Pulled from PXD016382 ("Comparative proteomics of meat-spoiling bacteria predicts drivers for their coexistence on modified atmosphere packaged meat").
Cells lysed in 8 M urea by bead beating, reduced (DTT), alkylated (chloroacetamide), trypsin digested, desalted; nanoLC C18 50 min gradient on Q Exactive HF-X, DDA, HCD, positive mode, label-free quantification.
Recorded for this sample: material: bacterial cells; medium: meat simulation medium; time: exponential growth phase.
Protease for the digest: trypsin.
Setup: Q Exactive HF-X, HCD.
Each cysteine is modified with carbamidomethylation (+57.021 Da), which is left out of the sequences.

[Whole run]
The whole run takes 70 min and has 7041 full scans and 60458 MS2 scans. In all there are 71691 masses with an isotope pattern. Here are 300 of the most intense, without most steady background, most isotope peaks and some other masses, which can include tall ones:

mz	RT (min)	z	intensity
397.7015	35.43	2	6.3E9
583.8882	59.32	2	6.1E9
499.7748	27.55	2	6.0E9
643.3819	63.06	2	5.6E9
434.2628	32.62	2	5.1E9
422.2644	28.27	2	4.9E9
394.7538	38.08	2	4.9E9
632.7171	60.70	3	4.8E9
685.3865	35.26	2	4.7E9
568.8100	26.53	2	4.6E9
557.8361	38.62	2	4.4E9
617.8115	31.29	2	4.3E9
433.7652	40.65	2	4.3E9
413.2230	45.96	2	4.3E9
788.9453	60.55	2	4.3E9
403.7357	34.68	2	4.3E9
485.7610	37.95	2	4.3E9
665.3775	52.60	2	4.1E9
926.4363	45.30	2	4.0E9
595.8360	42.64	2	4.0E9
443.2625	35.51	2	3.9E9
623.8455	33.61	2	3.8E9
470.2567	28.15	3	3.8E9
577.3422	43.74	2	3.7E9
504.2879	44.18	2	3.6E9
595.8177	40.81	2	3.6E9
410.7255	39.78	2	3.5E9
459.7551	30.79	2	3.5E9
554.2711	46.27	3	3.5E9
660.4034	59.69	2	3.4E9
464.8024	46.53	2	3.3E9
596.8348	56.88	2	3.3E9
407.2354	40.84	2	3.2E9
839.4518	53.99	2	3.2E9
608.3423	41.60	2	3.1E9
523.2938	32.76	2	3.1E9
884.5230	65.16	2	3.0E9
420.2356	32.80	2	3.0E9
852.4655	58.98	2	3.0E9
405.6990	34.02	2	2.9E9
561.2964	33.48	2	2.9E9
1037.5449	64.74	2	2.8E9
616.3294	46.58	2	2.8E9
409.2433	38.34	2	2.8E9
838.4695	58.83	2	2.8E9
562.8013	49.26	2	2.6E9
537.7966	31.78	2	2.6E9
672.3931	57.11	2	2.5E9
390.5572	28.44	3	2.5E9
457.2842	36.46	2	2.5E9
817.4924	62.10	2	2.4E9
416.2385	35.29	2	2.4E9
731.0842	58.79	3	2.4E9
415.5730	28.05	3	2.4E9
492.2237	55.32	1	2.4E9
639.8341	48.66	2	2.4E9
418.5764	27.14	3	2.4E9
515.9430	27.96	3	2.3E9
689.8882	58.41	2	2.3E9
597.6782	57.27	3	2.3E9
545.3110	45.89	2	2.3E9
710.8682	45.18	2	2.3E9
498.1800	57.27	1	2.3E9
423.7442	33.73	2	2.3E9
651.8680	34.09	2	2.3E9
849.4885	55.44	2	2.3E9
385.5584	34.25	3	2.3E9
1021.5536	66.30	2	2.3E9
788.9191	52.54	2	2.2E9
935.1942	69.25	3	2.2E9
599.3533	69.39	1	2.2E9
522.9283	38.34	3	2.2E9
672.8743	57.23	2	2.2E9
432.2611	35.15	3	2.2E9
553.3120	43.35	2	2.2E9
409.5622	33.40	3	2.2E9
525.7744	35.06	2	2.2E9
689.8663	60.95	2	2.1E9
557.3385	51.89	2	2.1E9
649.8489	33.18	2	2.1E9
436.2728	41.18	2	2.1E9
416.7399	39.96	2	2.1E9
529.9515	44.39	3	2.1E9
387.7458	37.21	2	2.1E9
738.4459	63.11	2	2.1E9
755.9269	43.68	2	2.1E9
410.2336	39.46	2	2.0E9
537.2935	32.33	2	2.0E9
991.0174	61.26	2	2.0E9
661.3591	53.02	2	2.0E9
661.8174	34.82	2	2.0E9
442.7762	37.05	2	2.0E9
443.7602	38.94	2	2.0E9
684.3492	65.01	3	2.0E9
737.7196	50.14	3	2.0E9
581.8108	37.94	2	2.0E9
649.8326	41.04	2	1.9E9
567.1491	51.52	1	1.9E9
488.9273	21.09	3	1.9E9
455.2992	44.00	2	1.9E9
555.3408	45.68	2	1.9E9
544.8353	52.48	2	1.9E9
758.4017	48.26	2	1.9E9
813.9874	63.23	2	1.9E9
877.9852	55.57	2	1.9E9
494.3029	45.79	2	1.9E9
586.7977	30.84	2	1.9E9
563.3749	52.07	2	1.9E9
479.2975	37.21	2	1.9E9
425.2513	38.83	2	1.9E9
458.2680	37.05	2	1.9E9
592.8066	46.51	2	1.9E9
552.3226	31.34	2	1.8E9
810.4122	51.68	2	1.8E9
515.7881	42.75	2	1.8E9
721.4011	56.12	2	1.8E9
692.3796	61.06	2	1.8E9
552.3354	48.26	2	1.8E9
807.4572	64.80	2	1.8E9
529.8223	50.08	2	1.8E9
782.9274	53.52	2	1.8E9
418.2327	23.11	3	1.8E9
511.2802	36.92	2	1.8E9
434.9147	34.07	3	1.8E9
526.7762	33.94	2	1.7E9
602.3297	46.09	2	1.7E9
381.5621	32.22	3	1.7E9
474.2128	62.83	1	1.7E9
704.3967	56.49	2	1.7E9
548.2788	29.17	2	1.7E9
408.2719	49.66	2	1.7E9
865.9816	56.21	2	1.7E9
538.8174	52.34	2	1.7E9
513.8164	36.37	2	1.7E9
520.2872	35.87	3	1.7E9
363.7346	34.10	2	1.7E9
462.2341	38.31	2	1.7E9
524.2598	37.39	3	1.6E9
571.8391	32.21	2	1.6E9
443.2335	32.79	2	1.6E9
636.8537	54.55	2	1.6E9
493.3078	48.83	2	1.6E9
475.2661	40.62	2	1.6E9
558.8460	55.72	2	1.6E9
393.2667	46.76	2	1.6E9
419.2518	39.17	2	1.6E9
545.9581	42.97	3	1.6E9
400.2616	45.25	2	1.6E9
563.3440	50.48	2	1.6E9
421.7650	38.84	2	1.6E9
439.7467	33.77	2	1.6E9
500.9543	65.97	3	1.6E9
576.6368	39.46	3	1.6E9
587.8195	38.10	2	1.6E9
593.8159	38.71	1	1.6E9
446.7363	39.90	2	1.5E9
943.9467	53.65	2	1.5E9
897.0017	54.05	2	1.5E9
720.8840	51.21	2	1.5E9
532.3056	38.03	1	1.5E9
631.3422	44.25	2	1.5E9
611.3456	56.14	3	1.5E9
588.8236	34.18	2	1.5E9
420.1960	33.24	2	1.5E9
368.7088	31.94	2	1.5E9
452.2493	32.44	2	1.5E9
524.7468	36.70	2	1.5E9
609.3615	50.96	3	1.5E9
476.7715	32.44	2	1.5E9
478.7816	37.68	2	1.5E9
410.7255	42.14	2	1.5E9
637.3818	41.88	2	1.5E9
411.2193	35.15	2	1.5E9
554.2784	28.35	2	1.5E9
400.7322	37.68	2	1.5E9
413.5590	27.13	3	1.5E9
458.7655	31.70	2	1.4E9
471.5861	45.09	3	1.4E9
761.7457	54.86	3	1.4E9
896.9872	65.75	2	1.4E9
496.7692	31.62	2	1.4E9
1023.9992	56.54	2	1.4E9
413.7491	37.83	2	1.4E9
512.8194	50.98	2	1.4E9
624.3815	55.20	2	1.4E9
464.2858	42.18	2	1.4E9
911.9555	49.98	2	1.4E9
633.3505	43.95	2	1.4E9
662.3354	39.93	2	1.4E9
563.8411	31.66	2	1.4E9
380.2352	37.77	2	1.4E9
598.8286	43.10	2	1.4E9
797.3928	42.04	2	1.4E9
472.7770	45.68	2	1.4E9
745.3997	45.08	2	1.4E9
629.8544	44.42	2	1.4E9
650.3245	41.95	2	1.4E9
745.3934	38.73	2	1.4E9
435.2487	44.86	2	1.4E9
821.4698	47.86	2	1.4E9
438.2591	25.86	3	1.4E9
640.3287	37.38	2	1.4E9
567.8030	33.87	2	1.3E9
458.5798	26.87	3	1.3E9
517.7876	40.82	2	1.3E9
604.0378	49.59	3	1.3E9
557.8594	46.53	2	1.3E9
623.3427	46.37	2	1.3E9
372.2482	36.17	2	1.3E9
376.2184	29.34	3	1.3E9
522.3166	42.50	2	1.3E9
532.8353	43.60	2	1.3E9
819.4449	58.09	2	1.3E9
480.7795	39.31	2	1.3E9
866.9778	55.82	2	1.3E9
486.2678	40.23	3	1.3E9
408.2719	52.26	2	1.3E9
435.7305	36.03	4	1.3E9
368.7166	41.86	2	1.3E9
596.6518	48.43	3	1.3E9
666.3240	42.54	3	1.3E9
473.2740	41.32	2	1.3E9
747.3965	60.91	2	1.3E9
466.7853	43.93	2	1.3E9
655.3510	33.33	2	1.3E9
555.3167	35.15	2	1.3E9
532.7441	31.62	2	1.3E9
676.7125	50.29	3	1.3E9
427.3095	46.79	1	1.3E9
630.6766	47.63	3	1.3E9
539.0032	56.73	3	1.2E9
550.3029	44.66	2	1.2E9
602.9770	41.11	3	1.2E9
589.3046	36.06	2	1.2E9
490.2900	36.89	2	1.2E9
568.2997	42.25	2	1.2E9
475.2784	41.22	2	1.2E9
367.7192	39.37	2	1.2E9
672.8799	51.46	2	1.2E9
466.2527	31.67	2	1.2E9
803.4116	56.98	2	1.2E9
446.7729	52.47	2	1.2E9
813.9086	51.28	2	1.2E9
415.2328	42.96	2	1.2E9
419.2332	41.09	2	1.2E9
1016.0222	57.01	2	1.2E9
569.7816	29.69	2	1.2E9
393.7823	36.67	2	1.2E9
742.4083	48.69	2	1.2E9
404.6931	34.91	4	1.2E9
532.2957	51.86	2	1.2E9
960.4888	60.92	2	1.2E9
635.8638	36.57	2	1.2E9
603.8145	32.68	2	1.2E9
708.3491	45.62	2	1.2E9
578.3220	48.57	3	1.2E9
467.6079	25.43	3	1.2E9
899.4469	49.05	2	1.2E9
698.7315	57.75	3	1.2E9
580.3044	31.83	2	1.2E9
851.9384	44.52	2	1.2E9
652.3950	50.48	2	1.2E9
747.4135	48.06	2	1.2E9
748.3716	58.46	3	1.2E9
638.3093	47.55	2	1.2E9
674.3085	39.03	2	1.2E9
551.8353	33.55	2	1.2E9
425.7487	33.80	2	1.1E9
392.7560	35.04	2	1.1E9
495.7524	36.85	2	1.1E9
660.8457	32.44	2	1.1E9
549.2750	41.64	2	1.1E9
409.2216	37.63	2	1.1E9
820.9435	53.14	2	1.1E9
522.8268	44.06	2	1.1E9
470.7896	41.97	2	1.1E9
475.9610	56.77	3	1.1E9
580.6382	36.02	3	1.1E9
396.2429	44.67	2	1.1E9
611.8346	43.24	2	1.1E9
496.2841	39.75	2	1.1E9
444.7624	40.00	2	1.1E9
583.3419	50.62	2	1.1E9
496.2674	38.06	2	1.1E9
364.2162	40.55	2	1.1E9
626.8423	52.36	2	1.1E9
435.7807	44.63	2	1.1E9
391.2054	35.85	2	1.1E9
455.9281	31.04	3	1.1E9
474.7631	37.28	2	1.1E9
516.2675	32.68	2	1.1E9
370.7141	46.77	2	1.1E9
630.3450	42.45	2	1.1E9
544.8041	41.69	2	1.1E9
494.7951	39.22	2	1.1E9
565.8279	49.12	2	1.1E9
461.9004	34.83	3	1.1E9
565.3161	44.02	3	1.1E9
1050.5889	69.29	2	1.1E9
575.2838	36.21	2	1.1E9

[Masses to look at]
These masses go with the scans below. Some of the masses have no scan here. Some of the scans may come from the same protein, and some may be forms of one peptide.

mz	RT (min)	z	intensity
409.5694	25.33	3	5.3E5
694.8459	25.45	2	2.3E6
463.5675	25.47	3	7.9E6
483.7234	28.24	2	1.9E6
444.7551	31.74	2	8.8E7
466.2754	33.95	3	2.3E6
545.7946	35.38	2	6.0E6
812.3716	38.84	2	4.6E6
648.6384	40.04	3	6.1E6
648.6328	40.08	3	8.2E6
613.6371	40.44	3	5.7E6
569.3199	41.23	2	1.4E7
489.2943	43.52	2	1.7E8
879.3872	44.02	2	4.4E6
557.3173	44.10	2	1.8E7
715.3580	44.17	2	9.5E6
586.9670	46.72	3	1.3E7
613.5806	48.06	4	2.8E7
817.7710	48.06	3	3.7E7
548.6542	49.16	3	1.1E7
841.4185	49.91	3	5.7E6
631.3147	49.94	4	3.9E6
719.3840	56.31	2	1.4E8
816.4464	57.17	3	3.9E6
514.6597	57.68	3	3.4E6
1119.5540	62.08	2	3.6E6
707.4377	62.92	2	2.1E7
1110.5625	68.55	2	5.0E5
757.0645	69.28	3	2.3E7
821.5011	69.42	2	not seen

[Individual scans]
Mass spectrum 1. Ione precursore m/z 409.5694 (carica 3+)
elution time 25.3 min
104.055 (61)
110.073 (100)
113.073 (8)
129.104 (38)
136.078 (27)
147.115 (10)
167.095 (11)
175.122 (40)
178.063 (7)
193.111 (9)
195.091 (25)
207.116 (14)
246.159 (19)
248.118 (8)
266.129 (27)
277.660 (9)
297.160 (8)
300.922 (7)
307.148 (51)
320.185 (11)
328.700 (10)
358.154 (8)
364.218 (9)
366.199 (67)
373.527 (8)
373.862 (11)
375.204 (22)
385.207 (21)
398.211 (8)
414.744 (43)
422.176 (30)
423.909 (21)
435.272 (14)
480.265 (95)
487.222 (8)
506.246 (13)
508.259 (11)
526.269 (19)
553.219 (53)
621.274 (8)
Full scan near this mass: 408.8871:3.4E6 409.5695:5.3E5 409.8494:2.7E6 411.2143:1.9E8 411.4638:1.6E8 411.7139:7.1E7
What each peak is: 110.073 is immonium H, 136.078 is immonium Y, 175.122 is y1, 358.154 is b3, 435.272 is y8++
Matches:
1. YGHPTGPTLKR [tentative, 60%]
From: MBL fold metallo-hydrolase (CNY62_11615, A0A1D2LHJ4), if the peptide is right

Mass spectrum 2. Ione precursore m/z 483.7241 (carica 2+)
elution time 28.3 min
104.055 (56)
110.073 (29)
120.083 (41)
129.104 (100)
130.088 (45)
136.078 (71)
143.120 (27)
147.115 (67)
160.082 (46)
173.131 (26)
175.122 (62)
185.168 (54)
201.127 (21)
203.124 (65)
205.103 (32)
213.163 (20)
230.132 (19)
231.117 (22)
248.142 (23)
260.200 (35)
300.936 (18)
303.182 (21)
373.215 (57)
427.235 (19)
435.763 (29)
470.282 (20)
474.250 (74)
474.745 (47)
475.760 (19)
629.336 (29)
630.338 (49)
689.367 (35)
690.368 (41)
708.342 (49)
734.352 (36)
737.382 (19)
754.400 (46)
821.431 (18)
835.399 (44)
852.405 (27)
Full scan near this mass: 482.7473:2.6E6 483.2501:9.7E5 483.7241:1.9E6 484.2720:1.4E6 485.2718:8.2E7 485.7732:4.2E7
What each peak is: 104.055 is immonium M, 129.104 is y1-H2O, 130.088 is y1-NH3, 147.115 is y1, 205.103 is a2, 373.215 is y3, 734.352 is y6, 835.399 is y7
Matches:
1. MTEMTPEK [firm, 99%]
From: hydroxyethylthiazole kinase (BTBSAS_10272, A0A2X0RWJ1)

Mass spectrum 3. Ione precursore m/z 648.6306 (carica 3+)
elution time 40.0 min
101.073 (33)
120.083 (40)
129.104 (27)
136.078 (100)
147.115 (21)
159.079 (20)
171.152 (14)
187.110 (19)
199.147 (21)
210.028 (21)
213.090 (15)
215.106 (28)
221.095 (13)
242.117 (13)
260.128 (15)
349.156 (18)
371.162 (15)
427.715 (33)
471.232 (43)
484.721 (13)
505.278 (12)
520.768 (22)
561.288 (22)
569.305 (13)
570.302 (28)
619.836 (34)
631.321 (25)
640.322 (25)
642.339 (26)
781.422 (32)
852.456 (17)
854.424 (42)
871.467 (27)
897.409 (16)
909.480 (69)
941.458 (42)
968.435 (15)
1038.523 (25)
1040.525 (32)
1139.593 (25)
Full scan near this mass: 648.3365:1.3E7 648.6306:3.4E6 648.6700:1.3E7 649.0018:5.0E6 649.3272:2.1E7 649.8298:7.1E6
What each peak is: 120.083 is immonium F, 136.078 is immonium Y, 147.115 is y1, 897.409 is y8
Matches:
1. GKSGYDYFQSANEADYK at M+1 [speculative, 35%]
From: BMP family ABC transporter substrate-binding protein (nupN, A0A1D2KQK5), if the peptide is right

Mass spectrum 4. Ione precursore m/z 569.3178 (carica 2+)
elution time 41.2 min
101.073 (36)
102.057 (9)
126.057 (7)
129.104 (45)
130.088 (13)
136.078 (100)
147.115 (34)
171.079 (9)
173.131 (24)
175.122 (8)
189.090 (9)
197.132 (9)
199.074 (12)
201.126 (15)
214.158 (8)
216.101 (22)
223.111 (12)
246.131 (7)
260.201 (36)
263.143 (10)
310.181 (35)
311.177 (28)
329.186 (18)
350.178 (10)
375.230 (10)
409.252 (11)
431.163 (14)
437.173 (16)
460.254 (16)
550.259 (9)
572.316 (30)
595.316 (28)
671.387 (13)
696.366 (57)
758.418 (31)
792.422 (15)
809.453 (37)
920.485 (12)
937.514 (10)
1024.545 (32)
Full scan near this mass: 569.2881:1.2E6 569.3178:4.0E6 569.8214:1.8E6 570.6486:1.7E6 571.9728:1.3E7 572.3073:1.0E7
What each peak is: 101.073 is immonium Q, 129.104 is y1-H2O, 130.088 is y1-NH3, 136.078 is immonium Y, 147.115 is y1, 173.131 is a2, 201.126 is b2, 216.101 is internal SQ, 260.201 is y2, 311.177 is b3-H2O, 329.186 is b3, 375.230 is y3, 437.173 is internal TGYD, 460.254 is y8-H2O++, 595.316 is y5, 696.366 is y6, 792.422 is y7-NH3, 809.453 is y7, 920.485 is y8-NH3, 937.514 is y8, 1024.545 is y9
Matches:
1. ISQITGYDIK [firm, 99%]
From: Homoserine dehydrogenase (hom, A0A1D2KIY0)

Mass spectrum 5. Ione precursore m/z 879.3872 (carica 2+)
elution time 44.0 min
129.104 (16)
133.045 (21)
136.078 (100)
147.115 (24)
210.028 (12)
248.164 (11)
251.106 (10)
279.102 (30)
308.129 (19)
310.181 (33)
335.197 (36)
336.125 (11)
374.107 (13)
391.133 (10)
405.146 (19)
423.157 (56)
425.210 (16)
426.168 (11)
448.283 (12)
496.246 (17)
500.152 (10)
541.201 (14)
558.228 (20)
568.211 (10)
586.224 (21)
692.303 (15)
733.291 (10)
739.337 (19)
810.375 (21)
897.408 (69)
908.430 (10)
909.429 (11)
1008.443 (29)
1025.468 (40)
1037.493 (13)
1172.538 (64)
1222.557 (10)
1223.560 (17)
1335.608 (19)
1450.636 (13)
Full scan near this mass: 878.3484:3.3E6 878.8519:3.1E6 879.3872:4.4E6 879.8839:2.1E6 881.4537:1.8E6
What each peak is: 129.104 is y1-H2O, 136.078 is immonium Y, 147.115 is y1, 251.106 is internal YD-CO, 279.102 is internal YD, 308.129 is b3, 310.181 is y2, 336.125 is internal GYD, 405.146 is b4-H2O, 423.157 is b4, 425.210 is y3, 496.246 is y4, 558.228 is a5, 568.211 is b5-H2O, 586.224 is b5, 733.291 is b6, 739.337 is y6, 810.375 is y7, 897.408 is y8, 1008.443 is y9-NH3, 1025.468 is y9, 1172.538 is y10, 1335.608 is y11, 1450.636 is y12
Matches:
1. SGYDYFQSANEADYK [good, 90%]
From: BMP family ABC transporter substrate-binding protein (nupN, A0A1D2KQK5)

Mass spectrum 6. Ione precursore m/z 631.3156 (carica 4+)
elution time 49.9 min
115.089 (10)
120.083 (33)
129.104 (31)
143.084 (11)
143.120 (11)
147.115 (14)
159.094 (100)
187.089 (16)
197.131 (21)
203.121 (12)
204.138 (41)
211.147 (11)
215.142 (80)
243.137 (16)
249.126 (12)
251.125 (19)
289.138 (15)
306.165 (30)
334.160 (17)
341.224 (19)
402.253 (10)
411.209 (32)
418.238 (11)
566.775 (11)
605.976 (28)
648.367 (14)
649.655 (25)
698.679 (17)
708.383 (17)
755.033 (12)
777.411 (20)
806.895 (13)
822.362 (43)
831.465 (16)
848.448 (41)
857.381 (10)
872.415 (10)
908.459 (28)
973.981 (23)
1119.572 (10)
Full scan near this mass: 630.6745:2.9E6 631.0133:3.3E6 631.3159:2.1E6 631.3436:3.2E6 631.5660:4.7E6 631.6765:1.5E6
What each peak is: 120.083 is immonium F, 129.104 is y1-H2O, 147.115 is y1, 159.094 is immonium W, 204.138 is y2, 215.142 is a2, 243.137 is b2, 306.165 is internal WF-CO, 334.160 is internal WF, 411.209 is b3-H2O, 418.238 is y4, 605.976 is y17+++, 649.655 is y18+++, 698.679 is y19+++, 831.465 is y8, 908.459 is y17++, 973.981 is y18++
Matches:
1. EIWFMGVDRDQADQGEVKVDGK [good, 90%]
From: BMP family ABC transporter substrate-binding protein (nupN, A0A1D2KQK5)

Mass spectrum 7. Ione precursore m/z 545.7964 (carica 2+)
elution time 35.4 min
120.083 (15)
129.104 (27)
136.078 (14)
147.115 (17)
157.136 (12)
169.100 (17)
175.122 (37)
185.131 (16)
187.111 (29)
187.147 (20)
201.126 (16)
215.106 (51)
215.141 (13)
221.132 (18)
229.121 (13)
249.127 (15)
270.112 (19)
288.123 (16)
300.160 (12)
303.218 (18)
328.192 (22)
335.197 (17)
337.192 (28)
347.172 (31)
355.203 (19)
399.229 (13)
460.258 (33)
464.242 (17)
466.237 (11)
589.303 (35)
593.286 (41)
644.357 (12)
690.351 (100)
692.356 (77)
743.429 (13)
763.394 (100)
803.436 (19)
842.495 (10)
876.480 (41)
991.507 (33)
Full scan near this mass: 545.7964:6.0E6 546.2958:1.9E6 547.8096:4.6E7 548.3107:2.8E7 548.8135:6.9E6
What each peak is: 129.104 is y1-H2O, 147.115 is y1, 157.136 is internal IA-CO, 185.131 is internal IA, 187.111 is a2, 201.126 is internal DI-CO, 215.106 is b2, 229.121 is internal DI, 300.160 is internal DIA, 328.192 is b3, 335.197 is y3, 399.229 is b4, 464.242 is y4, 593.286 is y5, 692.356 is y6, 763.394 is y7, 876.480 is y8, 991.507 is y9
Matches:
1. VDIAVEETSK [good, 90%]
From: BMP family ABC transporter substrate-binding protein (nupN, A0A1D2KQK5)

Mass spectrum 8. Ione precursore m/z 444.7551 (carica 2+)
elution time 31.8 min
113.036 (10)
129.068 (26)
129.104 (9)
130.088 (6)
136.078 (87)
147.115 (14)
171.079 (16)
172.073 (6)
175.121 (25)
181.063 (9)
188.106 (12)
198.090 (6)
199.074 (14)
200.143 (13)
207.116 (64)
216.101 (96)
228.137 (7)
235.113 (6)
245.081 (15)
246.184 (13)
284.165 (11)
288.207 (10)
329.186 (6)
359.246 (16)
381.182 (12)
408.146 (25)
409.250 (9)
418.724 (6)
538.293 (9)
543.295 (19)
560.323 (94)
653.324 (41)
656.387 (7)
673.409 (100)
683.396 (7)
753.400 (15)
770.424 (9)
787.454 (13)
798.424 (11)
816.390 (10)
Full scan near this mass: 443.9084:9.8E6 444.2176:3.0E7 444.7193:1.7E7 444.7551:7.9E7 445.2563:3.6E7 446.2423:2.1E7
What each peak is: 175.121 is y1, 188.106 is a2, 198.090 is b2-H2O, 199.074 is b2-NH3, 200.143 is internal NL-CO, 216.101 is b2, 228.137 is internal NL, 288.207 is y2, 329.186 is b3, 359.246 is y3, 543.295 is y5-NH3, 560.323 is y5, 656.387 is y6-NH3, 673.409 is y6, 770.424 is y7-NH3, 787.454 is y7
Matches:
1. TNLNSAIR [firm, 99%]
From: BMP family ABC transporter substrate-binding protein (nupN, A0A1D2KQK5)
Another precursor seems to contribute: AYDEYVK/2 at m/z 444.22, with 147.115 is y1, 235.113 is b2, 246.184 is y2, 409.250 is y3, 538.293 is y4, 653.324 is y5, 816.390 is y6

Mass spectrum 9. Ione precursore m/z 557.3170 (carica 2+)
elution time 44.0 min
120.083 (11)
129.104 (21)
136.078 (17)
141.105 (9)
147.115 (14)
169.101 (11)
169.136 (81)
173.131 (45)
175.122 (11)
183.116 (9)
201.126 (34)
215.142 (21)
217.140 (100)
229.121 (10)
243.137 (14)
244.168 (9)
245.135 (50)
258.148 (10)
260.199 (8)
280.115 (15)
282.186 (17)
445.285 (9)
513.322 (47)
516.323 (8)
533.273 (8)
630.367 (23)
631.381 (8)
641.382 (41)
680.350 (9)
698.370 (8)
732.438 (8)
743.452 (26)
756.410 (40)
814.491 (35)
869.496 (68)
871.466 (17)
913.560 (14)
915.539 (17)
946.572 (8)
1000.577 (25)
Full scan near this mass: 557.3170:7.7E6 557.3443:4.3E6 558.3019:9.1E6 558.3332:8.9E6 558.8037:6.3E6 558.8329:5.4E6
What each peak is: 175.122 is y1, 217.140 is a2, 245.135 is b2, 513.322 is y4, 641.382 is y5, 680.350 is b6-H2O, 698.370 is b6, 756.410 is y6, 869.496 is y7
Matches:
1. LMLDQPQIR [firm, 99%]
From: Alpha/beta hydrolase (CNY62_02330, A0A1D2LP73)

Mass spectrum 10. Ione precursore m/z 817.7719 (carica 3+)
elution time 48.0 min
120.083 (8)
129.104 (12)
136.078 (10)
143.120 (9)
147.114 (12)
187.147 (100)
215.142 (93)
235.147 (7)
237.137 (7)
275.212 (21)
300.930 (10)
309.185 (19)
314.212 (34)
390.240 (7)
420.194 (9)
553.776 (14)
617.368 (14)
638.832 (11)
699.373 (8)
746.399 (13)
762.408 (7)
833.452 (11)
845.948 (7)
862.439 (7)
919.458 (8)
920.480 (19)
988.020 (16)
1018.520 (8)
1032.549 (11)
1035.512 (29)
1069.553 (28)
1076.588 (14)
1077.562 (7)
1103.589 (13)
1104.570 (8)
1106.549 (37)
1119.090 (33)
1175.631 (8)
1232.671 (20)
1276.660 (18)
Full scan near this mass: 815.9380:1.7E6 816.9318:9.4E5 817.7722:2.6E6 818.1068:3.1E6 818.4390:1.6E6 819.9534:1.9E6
What each peak is: 129.104 is y1-H2O, 136.078 is immonium Y, 147.114 is y1, 187.147 is a2, 215.142 is b2, 275.212 is y2, 309.185 is y5++, 314.212 is b3, 390.240 is y3, 553.776 is y10++, 617.368 is y5, 638.832 is y12++, 762.408 is b7, 833.452 is y7, 920.480 is y8, 988.020 is y19++, 1035.512 is y9, 1069.553 is y20++, 1076.588 is b10, 1106.549 is y10, 1119.090 is y21++, 1232.671 is b12, 1276.660 is y12
Matches:
1. TIVYGLDKDAVGIADSTDNIDKK [firm, 99%]
From: BMP family ABC transporter substrate-binding protein (nupN, A0A1D2KQK5)

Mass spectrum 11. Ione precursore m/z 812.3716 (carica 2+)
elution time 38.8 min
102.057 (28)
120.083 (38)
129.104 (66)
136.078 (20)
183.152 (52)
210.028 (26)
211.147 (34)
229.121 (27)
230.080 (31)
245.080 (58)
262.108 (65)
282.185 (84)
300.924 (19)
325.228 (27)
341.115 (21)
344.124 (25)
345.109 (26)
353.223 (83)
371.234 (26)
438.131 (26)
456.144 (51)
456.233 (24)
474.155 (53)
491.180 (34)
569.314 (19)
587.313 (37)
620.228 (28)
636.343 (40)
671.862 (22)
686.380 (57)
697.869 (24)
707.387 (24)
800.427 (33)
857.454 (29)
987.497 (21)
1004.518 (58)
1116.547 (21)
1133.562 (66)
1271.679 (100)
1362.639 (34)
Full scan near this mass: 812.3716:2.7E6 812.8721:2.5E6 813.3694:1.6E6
What each peak is: 102.057 is immonium E, 120.083 is immonium F, 230.080 is internal DN, 245.080 is y2-NH3, 262.108 is y2, 344.124 is internal GGDN, 353.223 is b3-H2O, 371.234 is b3, 474.155 is y5-NH3, 491.180 is y5, 587.313 is b5, 620.228 is y6, 686.380 is b6, 800.427 is b7, 857.454 is b8, 987.497 is b9-NH3, 1004.518 is b9, 1116.547 is b10-NH3, 1133.562 is b10, 1362.639 is b13
Matches:
1. KIETDVNGFEGGDNE [firm, 99%]
From: Putative transcriptional regulator, TetR family (BTBSAS_160026, A0A1D2JTL8)

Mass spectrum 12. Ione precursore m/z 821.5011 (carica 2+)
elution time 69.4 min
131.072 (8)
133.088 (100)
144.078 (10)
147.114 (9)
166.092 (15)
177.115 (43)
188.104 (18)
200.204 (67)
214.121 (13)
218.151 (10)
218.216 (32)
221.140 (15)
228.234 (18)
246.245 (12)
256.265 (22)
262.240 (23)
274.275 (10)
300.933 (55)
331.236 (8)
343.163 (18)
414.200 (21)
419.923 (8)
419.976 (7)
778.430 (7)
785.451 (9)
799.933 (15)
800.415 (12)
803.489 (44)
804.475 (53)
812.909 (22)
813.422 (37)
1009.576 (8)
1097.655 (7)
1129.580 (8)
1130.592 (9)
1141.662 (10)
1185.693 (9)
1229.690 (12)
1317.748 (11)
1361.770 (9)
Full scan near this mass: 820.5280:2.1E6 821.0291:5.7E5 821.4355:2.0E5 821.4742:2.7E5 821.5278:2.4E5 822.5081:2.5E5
What each peak is: none
Matches: no peptide assigned

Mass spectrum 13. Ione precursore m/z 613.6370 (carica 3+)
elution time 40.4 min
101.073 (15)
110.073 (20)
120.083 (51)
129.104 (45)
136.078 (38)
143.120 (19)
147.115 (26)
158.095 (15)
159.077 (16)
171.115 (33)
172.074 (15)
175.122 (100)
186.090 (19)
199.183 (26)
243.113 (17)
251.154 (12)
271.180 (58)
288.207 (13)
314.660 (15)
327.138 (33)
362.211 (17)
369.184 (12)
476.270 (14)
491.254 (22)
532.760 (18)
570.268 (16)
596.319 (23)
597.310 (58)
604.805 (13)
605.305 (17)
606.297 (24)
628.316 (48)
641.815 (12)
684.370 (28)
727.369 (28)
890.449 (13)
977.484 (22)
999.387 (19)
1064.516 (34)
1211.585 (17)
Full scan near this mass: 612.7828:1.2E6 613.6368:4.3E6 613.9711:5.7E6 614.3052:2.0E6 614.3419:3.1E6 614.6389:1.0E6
What each peak is: 110.073 is immonium H, 120.083 is immonium F, 129.104 is y1-H2O, 136.078 is immonium Y, 143.120 is a2, 147.115 is y1, 158.095 is internal NA-CO, 159.077 is internal GT, 171.115 is b2, 172.074 is internal NG, 186.090 is internal NA, 243.113 is internal GNA, 314.660 is y5++, 362.211 is y3, 369.184 is b4-NH3, 491.254 is y4, 532.760 is y9++, 606.297 is y10++, 628.316 is b7, 641.815 is y11++, 890.449 is y7, 977.484 is y8, 1064.516 is y9, 1211.585 is b12
Matches:
1. LGTNGNAFSSYVHETNK [firm, 99%]
From: Homoserine dehydrogenase (hom, A0A1D2KIY0)

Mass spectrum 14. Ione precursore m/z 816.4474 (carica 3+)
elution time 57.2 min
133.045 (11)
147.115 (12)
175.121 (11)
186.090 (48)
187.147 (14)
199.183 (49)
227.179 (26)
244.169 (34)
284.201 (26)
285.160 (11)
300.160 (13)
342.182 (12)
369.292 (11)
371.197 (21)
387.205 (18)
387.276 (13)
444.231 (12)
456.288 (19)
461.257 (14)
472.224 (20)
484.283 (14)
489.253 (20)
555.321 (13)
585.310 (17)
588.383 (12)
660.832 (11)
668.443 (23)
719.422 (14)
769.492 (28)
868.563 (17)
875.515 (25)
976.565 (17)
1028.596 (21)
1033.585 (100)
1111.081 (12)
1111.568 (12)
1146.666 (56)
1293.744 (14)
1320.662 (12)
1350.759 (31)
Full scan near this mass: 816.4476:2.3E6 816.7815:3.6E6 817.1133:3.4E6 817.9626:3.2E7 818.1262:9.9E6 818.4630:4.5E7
What each peak is: 133.045 is immonium C(cam), 147.115 is y1, 199.183 is a2, 227.179 is b2, 244.169 is y2, 284.201 is b3, 300.160 is internal TPT, 371.197 is internal GIAE, 660.832 is b13++, 668.443 is y6, 769.492 is y7, 868.563 is y8, 1028.596 is y9, 1111.081 is y21++, 1320.662 is b13
Matches:
1. LLGIAEEHN[+0.9840]GAVDVCVTPTLLPK [fair, 75%]
From: Homoserine dehydrogenase (hom, A0A1D2KIY0), if the peptide is right

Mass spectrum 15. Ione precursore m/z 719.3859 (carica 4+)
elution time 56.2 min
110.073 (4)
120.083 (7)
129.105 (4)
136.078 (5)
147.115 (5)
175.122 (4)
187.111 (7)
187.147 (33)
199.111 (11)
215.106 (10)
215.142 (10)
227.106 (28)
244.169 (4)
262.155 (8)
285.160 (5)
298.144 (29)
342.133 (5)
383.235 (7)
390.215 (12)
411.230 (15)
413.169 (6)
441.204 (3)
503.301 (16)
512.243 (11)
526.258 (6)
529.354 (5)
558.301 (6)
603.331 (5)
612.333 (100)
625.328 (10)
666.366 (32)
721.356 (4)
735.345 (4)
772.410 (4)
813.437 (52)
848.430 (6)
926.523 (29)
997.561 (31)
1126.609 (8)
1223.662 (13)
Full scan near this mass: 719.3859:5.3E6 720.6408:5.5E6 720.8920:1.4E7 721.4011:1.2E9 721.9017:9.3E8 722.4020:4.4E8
What each peak is: 110.073 is immonium H, 147.115 is y1, 187.147 is a2, 215.142 is b2, 735.345 is y6, 848.430 is y7
Matches:
1. TLNAVVSTHPDADHVGGLAAVIDEMNVK at M+1 [tentative, 40%]
From: MBL fold metallo-hydrolase (CNY62_11615, A0A1D2LHJ4), if the peptide is right

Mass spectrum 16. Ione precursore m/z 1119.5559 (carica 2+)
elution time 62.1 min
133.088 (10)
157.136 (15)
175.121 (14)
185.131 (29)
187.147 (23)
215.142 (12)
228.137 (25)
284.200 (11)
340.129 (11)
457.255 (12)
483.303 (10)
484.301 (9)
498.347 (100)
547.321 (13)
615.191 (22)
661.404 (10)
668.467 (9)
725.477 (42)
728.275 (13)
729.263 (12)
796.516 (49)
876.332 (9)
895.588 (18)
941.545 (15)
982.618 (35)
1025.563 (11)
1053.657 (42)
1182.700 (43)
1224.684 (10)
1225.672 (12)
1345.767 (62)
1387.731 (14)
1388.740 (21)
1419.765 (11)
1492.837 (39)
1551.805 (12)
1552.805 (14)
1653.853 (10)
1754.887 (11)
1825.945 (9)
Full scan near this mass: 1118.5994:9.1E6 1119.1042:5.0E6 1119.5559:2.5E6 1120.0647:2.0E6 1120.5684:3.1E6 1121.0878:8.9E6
What each peak is: 175.121 is y1, 228.137 is internal VAG, 340.129 is b3-H2O, 483.303 is y10-NH3++, 498.347 is y4, 615.191 is b5-H2O, 725.477 is y7, 728.275 is b6-H2O, 729.263 is b6-NH3, 796.516 is y8, 876.332 is b7-NH3, 895.588 is y9, 982.618 is y10, 1053.657 is y11, 1182.700 is y12, 1345.767 is y13, 1492.837 is y14
Matches:
1. ENNCDLFYEASVAGGIPILR [good, 90%]
From: Homoserine dehydrogenase (hom, A0A1D2KIY0)

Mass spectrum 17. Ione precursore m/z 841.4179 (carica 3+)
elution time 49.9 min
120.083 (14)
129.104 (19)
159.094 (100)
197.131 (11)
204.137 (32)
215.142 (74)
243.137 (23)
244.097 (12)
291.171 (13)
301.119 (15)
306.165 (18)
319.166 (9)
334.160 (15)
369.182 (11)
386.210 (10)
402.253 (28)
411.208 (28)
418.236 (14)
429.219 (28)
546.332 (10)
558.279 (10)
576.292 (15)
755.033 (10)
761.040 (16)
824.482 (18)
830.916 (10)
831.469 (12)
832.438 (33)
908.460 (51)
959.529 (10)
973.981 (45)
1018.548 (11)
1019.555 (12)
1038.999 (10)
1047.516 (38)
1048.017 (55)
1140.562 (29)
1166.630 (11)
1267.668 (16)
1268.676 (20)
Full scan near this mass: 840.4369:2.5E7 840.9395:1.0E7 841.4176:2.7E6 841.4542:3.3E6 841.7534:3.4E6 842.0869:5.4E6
The same neutral mass as scan 6, at another charge and at about the same time. The peaks in common include that scan's b2, y2, y4, y8, y17++ and y18++.
What each peak is: 120.083 is immonium F, 129.104 is y1-H2O, 159.094 is immonium W, 204.137 is y2, 215.142 is a2, 243.137 is b2, 244.097 is internal DQ, 301.119 is internal DQG, 306.165 is internal WF-CO, 319.166 is y3, 334.160 is internal WF, 411.208 is b3-H2O, 418.236 is y4, 429.219 is b3, 546.332 is y5, 558.279 is b4-H2O, 576.292 is b4, 831.469 is y8, 908.460 is y17++, 959.529 is y9, 973.981 is y18++, 1038.999 is y19-NH3++, 1047.516 is y19++, 1048.017 is y19++ 13C, 1140.562 is y20++
Matches:
1. EIWFMGVDRDQADQGEVKVDGK [good, 90%]
From: BMP family ABC transporter substrate-binding protein (nupN, A0A1D2KQK5)

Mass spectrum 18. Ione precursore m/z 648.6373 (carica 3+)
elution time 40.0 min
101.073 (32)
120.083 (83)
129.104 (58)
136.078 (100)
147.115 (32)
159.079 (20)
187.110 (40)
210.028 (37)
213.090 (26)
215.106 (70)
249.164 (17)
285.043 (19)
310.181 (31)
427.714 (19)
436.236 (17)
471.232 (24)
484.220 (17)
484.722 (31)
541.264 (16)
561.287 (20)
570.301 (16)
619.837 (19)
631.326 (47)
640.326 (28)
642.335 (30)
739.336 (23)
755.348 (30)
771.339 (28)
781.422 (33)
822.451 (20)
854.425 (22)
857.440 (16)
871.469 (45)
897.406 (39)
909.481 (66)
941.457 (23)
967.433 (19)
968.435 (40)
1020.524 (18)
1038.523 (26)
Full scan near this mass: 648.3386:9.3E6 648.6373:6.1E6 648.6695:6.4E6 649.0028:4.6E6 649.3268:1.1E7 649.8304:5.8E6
What each peak is: 101.073 is immonium Q, 120.083 is immonium F, 129.104 is y1-H2O, 136.078 is immonium Y, 147.115 is y1, 310.181 is y2, 739.336 is y6, 771.339 is b7, 897.406 is y8
Matches:
1. GKSGYDYFQSANEADYK at M+1 [fair, 80%]
From: BMP family ABC transporter substrate-binding protein (nupN, A0A1D2KQK5), if the peptide is right

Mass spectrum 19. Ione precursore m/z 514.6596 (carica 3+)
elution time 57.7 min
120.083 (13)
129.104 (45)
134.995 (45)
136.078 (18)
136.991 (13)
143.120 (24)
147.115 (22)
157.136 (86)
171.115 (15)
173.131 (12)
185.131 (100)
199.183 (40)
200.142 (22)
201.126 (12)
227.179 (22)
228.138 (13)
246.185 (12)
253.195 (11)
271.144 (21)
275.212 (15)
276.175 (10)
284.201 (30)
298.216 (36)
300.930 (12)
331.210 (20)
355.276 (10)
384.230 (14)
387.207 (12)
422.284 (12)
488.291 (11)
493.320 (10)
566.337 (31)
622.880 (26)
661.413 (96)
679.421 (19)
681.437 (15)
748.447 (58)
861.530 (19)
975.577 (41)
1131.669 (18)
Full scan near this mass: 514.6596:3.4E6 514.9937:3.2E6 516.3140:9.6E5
What each peak is: 120.083 is immonium F, 129.104 is y1-H2O, 143.120 is internal LG-CO, 147.115 is y1, 157.136 is a2, 171.115 is internal LG, 173.131 is internal LS-CO, 185.131 is b2, 199.183 is internal LL-CO, 200.142 is internal NL-CO, 201.126 is internal LS, 227.179 is internal LL, 228.138 is internal NL, 271.144 is internal GVN, 275.212 is y2, 276.175 is internal FK, 284.201 is internal LLG, 298.216 is b3, 331.210 is y6++, 384.230 is internal LGVN, 387.207 is internal PAAF, 422.284 is y3, 488.291 is y9++, 493.320 is y4, 566.337 is y11++, 622.880 is y12++, 661.413 is y6, 679.421 is y13++, 681.437 is b7, 748.447 is y7, 861.530 is y8, 975.577 is y9, 1131.669 is y11
Matches:
1. LALLGVNLSPAAFKK [firm, 99%]
From: Alpha/beta hydrolase (CNY62_02330, A0A1D2LP73)

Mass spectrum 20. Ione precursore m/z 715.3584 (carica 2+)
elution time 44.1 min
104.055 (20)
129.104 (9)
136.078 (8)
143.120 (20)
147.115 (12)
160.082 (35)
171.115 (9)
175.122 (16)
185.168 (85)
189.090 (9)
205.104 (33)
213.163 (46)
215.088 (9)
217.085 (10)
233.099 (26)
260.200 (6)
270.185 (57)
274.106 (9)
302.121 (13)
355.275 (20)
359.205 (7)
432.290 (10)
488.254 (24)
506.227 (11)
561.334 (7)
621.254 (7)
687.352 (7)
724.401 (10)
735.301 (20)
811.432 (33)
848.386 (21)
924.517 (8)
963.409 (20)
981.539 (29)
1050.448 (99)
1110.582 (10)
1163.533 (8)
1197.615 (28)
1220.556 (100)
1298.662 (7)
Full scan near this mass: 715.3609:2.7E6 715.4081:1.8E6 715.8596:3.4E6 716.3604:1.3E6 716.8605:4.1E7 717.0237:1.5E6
What each peak is: 104.055 is immonium M, 129.104 is y1-H2O, 136.078 is immonium Y, 147.115 is y1, 205.104 is a2, 215.088 is b2-H2O, 233.099 is b2, 260.200 is y2, 274.106 is internal SEG, 302.121 is b3-H2O, 432.290 is y4, 561.334 is y5, 724.401 is y6, 811.432 is y7, 924.517 is y8, 981.539 is y9, 1110.582 is y10, 1197.615 is y11, 1298.662 is y12
Matches:
1. MTSEGLSYETALK [firm, 99%]
From: Homoserine dehydrogenase (hom, A0A1D2KIY0)

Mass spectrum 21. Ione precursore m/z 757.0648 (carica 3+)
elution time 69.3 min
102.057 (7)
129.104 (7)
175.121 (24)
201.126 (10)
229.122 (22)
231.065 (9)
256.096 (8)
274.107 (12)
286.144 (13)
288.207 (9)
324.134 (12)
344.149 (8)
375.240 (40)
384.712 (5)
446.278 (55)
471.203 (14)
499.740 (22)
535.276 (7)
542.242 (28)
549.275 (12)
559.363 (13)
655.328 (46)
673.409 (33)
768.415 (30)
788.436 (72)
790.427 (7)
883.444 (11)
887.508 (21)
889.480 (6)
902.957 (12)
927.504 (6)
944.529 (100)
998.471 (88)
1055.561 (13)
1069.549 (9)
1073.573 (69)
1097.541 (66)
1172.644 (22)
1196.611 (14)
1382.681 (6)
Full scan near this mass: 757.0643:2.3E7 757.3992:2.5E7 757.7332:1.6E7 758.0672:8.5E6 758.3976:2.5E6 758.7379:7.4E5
What each peak is: 102.057 is immonium E, 175.121 is y1, 201.126 is internal SI, 229.122 is internal ID, 231.065 is internal DD, 286.144 is internal VEG, 288.207 is y2, 324.134 is b3, 344.149 is internal IDD, 375.240 is y3, 384.712 is b7++, 446.278 is y4, 471.203 is b4, 499.740 is b9++, 542.242 is b5, 549.275 is b10++, 559.363 is y5, 655.328 is b6, 673.409 is y6, 768.415 is b7, 788.436 is y7, 883.444 is b8, 887.508 is y8, 927.504 is y9-NH3, 944.529 is y9, 998.471 is b9, 1055.561 is y10-H2O, 1069.549 is a10, 1073.573 is y10, 1097.541 is b10, 1172.644 is y11, 1196.611 is b11, 1382.681 is b13
Matches:
1. DAHFALIDDVVEGVDNIASIR [firm, 99%]
From: BMP family ABC transporter substrate-binding protein (nupN, A0A1D2KQK5)

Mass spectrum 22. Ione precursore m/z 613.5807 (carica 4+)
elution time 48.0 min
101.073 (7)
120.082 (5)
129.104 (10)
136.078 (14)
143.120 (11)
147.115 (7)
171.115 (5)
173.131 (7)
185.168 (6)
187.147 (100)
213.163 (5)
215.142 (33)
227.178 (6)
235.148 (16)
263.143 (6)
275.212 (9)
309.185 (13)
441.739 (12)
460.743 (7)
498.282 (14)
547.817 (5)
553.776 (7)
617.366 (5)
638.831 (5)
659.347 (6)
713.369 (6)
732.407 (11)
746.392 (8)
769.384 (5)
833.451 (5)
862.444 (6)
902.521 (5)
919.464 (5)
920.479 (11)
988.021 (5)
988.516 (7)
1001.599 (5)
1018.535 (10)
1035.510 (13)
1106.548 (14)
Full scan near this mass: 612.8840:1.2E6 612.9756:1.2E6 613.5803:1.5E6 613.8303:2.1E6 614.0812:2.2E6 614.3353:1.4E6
Same neutral mass as scan 10, in a different charge state and at about the same time. The peaks in common include that scan's y5++, y7, y8, y9, y10, y10++, y12++ and y19++.
What each peak is: 129.104 is y1-H2O, 136.078 is immonium Y, 143.120 is internal GL-CO, 147.115 is y1, 171.115 is internal GL, 185.168 is internal IV-CO, 187.147 is a2, 213.163 is internal IV, 215.142 is b2, 235.148 is internal VY-CO, 263.143 is internal VY, 275.212 is y2, 309.185 is y5++, 460.743 is y8++, 553.776 is y10++, 617.366 is y5, 638.831 is y12++, 713.369 is y20+++, 732.407 is y6, 746.392 is y21+++, 833.451 is y7, 920.479 is y8, 988.021 is y19++, 988.516 is b9-NH3, 1035.510 is y9, 1106.548 is y10
Matches:
1. TIVYGLDKDAVGIADSTDNIDKK [firm, 99%]
From: BMP family ABC transporter substrate-binding protein (nupN, A0A1D2KQK5)

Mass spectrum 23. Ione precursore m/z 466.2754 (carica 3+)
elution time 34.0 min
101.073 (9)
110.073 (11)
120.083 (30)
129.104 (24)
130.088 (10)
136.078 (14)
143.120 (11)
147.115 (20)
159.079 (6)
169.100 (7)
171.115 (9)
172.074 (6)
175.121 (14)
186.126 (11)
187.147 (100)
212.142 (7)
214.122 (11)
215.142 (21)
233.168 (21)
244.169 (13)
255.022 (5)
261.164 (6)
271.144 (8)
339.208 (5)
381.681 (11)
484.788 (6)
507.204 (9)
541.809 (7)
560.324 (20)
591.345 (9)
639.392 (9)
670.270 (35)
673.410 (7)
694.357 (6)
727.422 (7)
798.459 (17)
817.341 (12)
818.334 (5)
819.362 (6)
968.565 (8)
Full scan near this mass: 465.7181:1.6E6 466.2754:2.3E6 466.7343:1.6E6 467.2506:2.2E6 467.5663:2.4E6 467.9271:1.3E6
What each peak is: 110.073 is immonium H, 129.104 is y1-H2O, 130.088 is y1-NH3, 147.115 is y1, 187.147 is a2, 215.142 is b2, 271.144 is internal VNG, 484.788 is y9++, 541.809 is y10++, 591.345 is y11++, 727.422 is y6, 798.459 is y7, 968.565 is y9
Matches:
1. TIVNGLASDHLKK at M+1 [firm, 99%]
From: Homoserine dehydrogenase (hom, A0A1D2KIY0)

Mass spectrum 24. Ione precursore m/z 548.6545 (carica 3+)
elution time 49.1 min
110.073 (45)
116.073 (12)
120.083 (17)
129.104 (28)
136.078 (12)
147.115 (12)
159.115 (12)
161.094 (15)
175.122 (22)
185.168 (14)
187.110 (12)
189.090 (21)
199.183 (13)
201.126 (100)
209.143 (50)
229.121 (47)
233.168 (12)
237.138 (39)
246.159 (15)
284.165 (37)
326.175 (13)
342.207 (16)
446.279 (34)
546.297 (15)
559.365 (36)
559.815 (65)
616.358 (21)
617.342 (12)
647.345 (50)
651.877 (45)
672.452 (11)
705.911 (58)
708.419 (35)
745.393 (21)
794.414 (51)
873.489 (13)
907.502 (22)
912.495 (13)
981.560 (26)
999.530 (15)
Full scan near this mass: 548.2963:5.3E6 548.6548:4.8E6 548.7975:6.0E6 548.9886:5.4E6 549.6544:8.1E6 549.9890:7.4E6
What each peak is: 110.073 is immonium H, 175.122 is y1, 201.126 is a2, 229.121 is b2, 246.159 is y2, 342.207 is b3, 446.279 is y4, 559.365 is y5, 559.815 is y10++, 616.358 is y11++, 651.877 is y12++, 672.452 is y6, 708.419 is y13++, 981.560 is y9
Matches:
1. DLIALHGDHLITVAR [firm, 99%]
From: Homoserine dehydrogenase (hom, A0A1D2KIY0)
Another precursor seems to contribute: STLFTLEER/2 at m/z 548.30, with 189.090 is b2, 546.297 is y4, 647.345 is y5, 794.414 is y6, 907.502 is y7

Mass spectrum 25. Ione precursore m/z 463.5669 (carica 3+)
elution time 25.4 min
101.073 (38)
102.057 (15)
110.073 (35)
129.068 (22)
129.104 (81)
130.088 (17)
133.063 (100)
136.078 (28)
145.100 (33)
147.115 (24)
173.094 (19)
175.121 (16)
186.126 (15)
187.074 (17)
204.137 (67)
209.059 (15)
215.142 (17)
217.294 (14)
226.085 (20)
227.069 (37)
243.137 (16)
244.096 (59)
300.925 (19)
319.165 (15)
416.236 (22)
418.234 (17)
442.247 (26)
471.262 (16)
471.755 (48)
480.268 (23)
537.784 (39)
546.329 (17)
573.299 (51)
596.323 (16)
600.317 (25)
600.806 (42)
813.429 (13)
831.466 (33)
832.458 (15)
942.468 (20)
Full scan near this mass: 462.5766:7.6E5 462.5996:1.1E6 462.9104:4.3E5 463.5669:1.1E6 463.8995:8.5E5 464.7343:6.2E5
Against scan 17, this peptide measures about 1133.55 Da lighter. Shared peaks include that scan's y2, y3, y4, y5 and y8.
What each peak is: 101.073 is immonium Q, 102.057 is immonium E, 129.104 is y1-H2O, 130.088 is y1-NH3, 147.115 is y1, 186.126 is y2-H2O, 187.074 is internal AD, 204.137 is y2, 226.085 is b2-H2O, 227.069 is b2-NH3, 244.096 is b2, 319.165 is y3, 416.236 is y8++, 418.234 is y4, 471.262 is y9-H2O++, 471.755 is y9-NH3++, 480.268 is y9++, 537.784 is y10++, 546.329 is y5, 573.299 is y11++, 831.466 is y8
Matches:
1. DQADQGEVKVDGK [firm, 99%]
From: BMP family ABC transporter substrate-binding protein (nupN, A0A1D2KQK5)

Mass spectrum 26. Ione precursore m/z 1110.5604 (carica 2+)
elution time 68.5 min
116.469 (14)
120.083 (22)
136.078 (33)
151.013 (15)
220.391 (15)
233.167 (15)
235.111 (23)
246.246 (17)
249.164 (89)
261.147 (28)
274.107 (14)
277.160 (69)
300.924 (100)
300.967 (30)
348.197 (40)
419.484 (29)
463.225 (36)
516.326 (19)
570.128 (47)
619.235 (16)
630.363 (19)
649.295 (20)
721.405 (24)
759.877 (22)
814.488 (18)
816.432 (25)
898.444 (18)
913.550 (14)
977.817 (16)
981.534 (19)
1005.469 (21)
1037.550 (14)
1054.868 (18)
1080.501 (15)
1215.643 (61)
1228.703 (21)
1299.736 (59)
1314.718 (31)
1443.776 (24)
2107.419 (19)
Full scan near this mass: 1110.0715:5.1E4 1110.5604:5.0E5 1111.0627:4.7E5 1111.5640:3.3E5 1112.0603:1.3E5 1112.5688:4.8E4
What each peak is: 120.083 is immonium F, 136.078 is immonium Y, 235.111 is internal SF, 249.164 is a2, 261.147 is y2, 277.160 is b2, 348.197 is b3, 463.225 is b4, 649.295 is b6, 816.432 is y7, 898.444 is b17-NH3++, 1005.469 is b9, 1215.643 is y11, 1314.718 is y12, 1443.776 is y13
Matches:
1. YLADGEQEVSAIQHALSFIE [good, 90%]
From: hydroxyethylthiazole kinase (BTBSAS_10272, A0A2X0RWJ1)

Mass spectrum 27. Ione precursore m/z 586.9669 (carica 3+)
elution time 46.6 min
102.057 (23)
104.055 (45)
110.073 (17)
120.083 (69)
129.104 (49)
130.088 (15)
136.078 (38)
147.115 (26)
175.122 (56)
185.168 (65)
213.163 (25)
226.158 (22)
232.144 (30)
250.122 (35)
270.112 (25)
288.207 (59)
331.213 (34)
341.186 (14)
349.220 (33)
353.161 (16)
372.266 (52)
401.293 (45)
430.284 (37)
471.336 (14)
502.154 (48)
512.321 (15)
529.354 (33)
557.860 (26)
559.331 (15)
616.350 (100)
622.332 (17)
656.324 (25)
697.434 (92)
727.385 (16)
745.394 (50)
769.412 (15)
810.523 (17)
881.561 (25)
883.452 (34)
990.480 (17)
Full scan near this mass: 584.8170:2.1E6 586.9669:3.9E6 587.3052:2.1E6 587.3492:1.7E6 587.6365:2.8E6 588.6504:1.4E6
What each peak is: 102.057 is immonium E, 104.055 is immonium M, 110.073 is immonium H, 120.083 is immonium F, 175.122 is y1, 232.144 is y2, 331.213 is y3, 353.161 is b3, 430.284 is y4, 559.331 is y5, 616.350 is y6, 656.324 is b6, 727.385 is y7-H2O, 745.394 is y7, 769.412 is b7, 883.452 is b9, 990.480 is y10
Matches:
1. TNHVGFIGGMEGEVVGR [firm, 99%]
From: BMP family ABC transporter substrate-binding protein (nupN, A0A1D2KQK5)

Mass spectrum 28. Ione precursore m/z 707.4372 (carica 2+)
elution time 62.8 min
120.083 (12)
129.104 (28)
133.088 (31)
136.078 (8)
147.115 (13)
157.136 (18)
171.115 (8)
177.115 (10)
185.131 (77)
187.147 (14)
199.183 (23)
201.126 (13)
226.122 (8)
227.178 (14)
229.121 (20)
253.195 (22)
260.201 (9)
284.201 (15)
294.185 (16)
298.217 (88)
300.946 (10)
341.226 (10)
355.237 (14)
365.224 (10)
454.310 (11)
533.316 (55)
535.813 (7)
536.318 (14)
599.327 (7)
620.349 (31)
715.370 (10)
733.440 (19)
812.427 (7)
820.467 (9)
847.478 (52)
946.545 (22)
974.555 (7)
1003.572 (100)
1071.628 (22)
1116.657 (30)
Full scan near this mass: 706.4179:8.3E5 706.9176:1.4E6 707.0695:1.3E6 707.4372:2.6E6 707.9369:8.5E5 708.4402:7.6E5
Compared with scan 19, this peptide measures about 128.10 Da lighter. Recurring here: scan 19's b2, b3 and y1. Shifted by that mass: that scan's y3 to 294.185 (y2 here), y4 to 365.224 (y3 here), y6 to 533.316 (y5 here), y7 to 620.349 (y6 here), y8 to 733.440 (y7 here).
What each peak is: 120.083 is immonium F, 129.104 is y1-H2O, 147.115 is y1, 157.136 is a2, 171.115 is internal LG, 185.131 is b2, 199.183 is internal LL-CO, 201.126 is internal LS, 227.178 is internal LL, 284.201 is internal LLG, 294.185 is y2, 298.217 is b3, 355.237 is internal ALLG, 365.224 is y3, 533.316 is y5, 620.349 is y6, 733.440 is y7, 847.478 is y8, 946.545 is y9, 1003.572 is y10, 1116.657 is y11
Matches:
1. LALLGVNLSPAAFK [firm, 99%]
From: Alpha/beta hydrolase (CNY62_02330, A0A1D2LP73)

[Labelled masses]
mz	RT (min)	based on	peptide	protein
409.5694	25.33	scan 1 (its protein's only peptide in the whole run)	YGHPTGPTLKR (uncertain)	MBL fold metallo-hydrolase (A0A1D2LHJ4), if the peptide is right (rests on one peptide)
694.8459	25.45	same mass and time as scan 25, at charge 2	DQADQGEVKVDGK	nupN
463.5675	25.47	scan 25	DQADQGEVKVDGK	nupN
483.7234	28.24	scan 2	MTEMTPEK	hydroxyethylthiazole kinase (A0A2X0RWJ1)
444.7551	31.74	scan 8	TNLNSAIR	nupN
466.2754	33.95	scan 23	TIVNGLASDHLKK at M+1	hom
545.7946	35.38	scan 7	VDIAVEETSK	nupN
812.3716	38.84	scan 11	KIETDVNGFEGGDNE	Putative transcriptional regulator, TetR family (A0A1D2JTL8)
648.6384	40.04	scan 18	GKSGYDYFQSANEADYK at M+1 (uncertain)	nupN, if the peptide is right
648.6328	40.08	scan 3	GKSGYDYFQSANEADYK at M+1 (only a guess)	nupN, if the peptide is right
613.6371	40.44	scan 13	LGTNGNAFSSYVHETNK	hom
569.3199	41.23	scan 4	ISQITGYDIK	hom
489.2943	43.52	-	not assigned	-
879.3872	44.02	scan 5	SGYDYFQSANEADYK	nupN
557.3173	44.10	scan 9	LMLDQPQIR	Alpha/beta hydrolase (A0A1D2LP73)
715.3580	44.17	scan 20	MTSEGLSYETALK	hom
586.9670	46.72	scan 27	TNHVGFIGGMEGEVVGR	nupN
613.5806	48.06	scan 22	TIVYGLDKDAVGIADSTDNIDKK	nupN
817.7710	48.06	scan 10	TIVYGLDKDAVGIADSTDNIDKK	nupN
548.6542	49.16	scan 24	DLIALHGDHLITVAR	hom
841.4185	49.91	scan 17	EIWFMGVDRDQADQGEVKVDGK	nupN
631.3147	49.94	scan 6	EIWFMGVDRDQADQGEVKVDGK	nupN
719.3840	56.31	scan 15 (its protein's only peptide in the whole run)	TLNAVVSTHPDADHVGGLAAVIDEMNVK at M+1 (only a guess)	MBL fold metallo-hydrolase (A0A1D2LHJ4), if the peptide is right (rests on one peptide)
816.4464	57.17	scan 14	LLGIAEEHN[+0.9840]GAVDVCVTPTLLPK (uncertain)	hom, if the peptide is right
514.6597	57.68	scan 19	LALLGVNLSPAAFKK	Alpha/beta hydrolase (A0A1D2LP73)
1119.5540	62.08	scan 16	ENNCDLFYEASVAGGIPILR	hom
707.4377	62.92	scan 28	LALLGVNLSPAAFK	Alpha/beta hydrolase (A0A1D2LP73)
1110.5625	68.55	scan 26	YLADGEQEVSAIQHALSFIE	hydroxyethylthiazole kinase (A0A2X0RWJ1)
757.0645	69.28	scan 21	DAHFALIDDVVEGVDNIASIR	nupN
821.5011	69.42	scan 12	not assigned	-

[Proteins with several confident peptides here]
- Scans 2 and 26: 2 peptides of hydroxyethylthiazole kinase (BTBSAS_10272, A0A2X0RWJ1). These scans cover residues 54-61 and 184-203 of its 203 residues.
- Scans 4, 13, 16, 20, 23 and 24: 6 peptides of Homoserine dehydrogenase (hom, A0A1D2KIY0). These scans cover residues 29-38, 106-153, 169-181 and 323-339 of its 426 residues. Scan 14 may belong here too.
- Scans 5, 6, 7, 8, 10, 17, 21, 22, 25 and 27: 8 peptides of BMP family ABC transporter substrate-binding protein (nupN, A0A1D2KQK5). These scans cover residues 77-99, 125-145, 165-181, 254-275, 288-297 and 309-331 of its 354 residues. Scans 3 and 18 may belong here too.
- Scans 9, 19 and 28: 3 peptides of Alpha/beta hydrolase (CNY62_02330, A0A1D2LP73). These scans cover residues 110-124 and 144-152 of its 217 residues.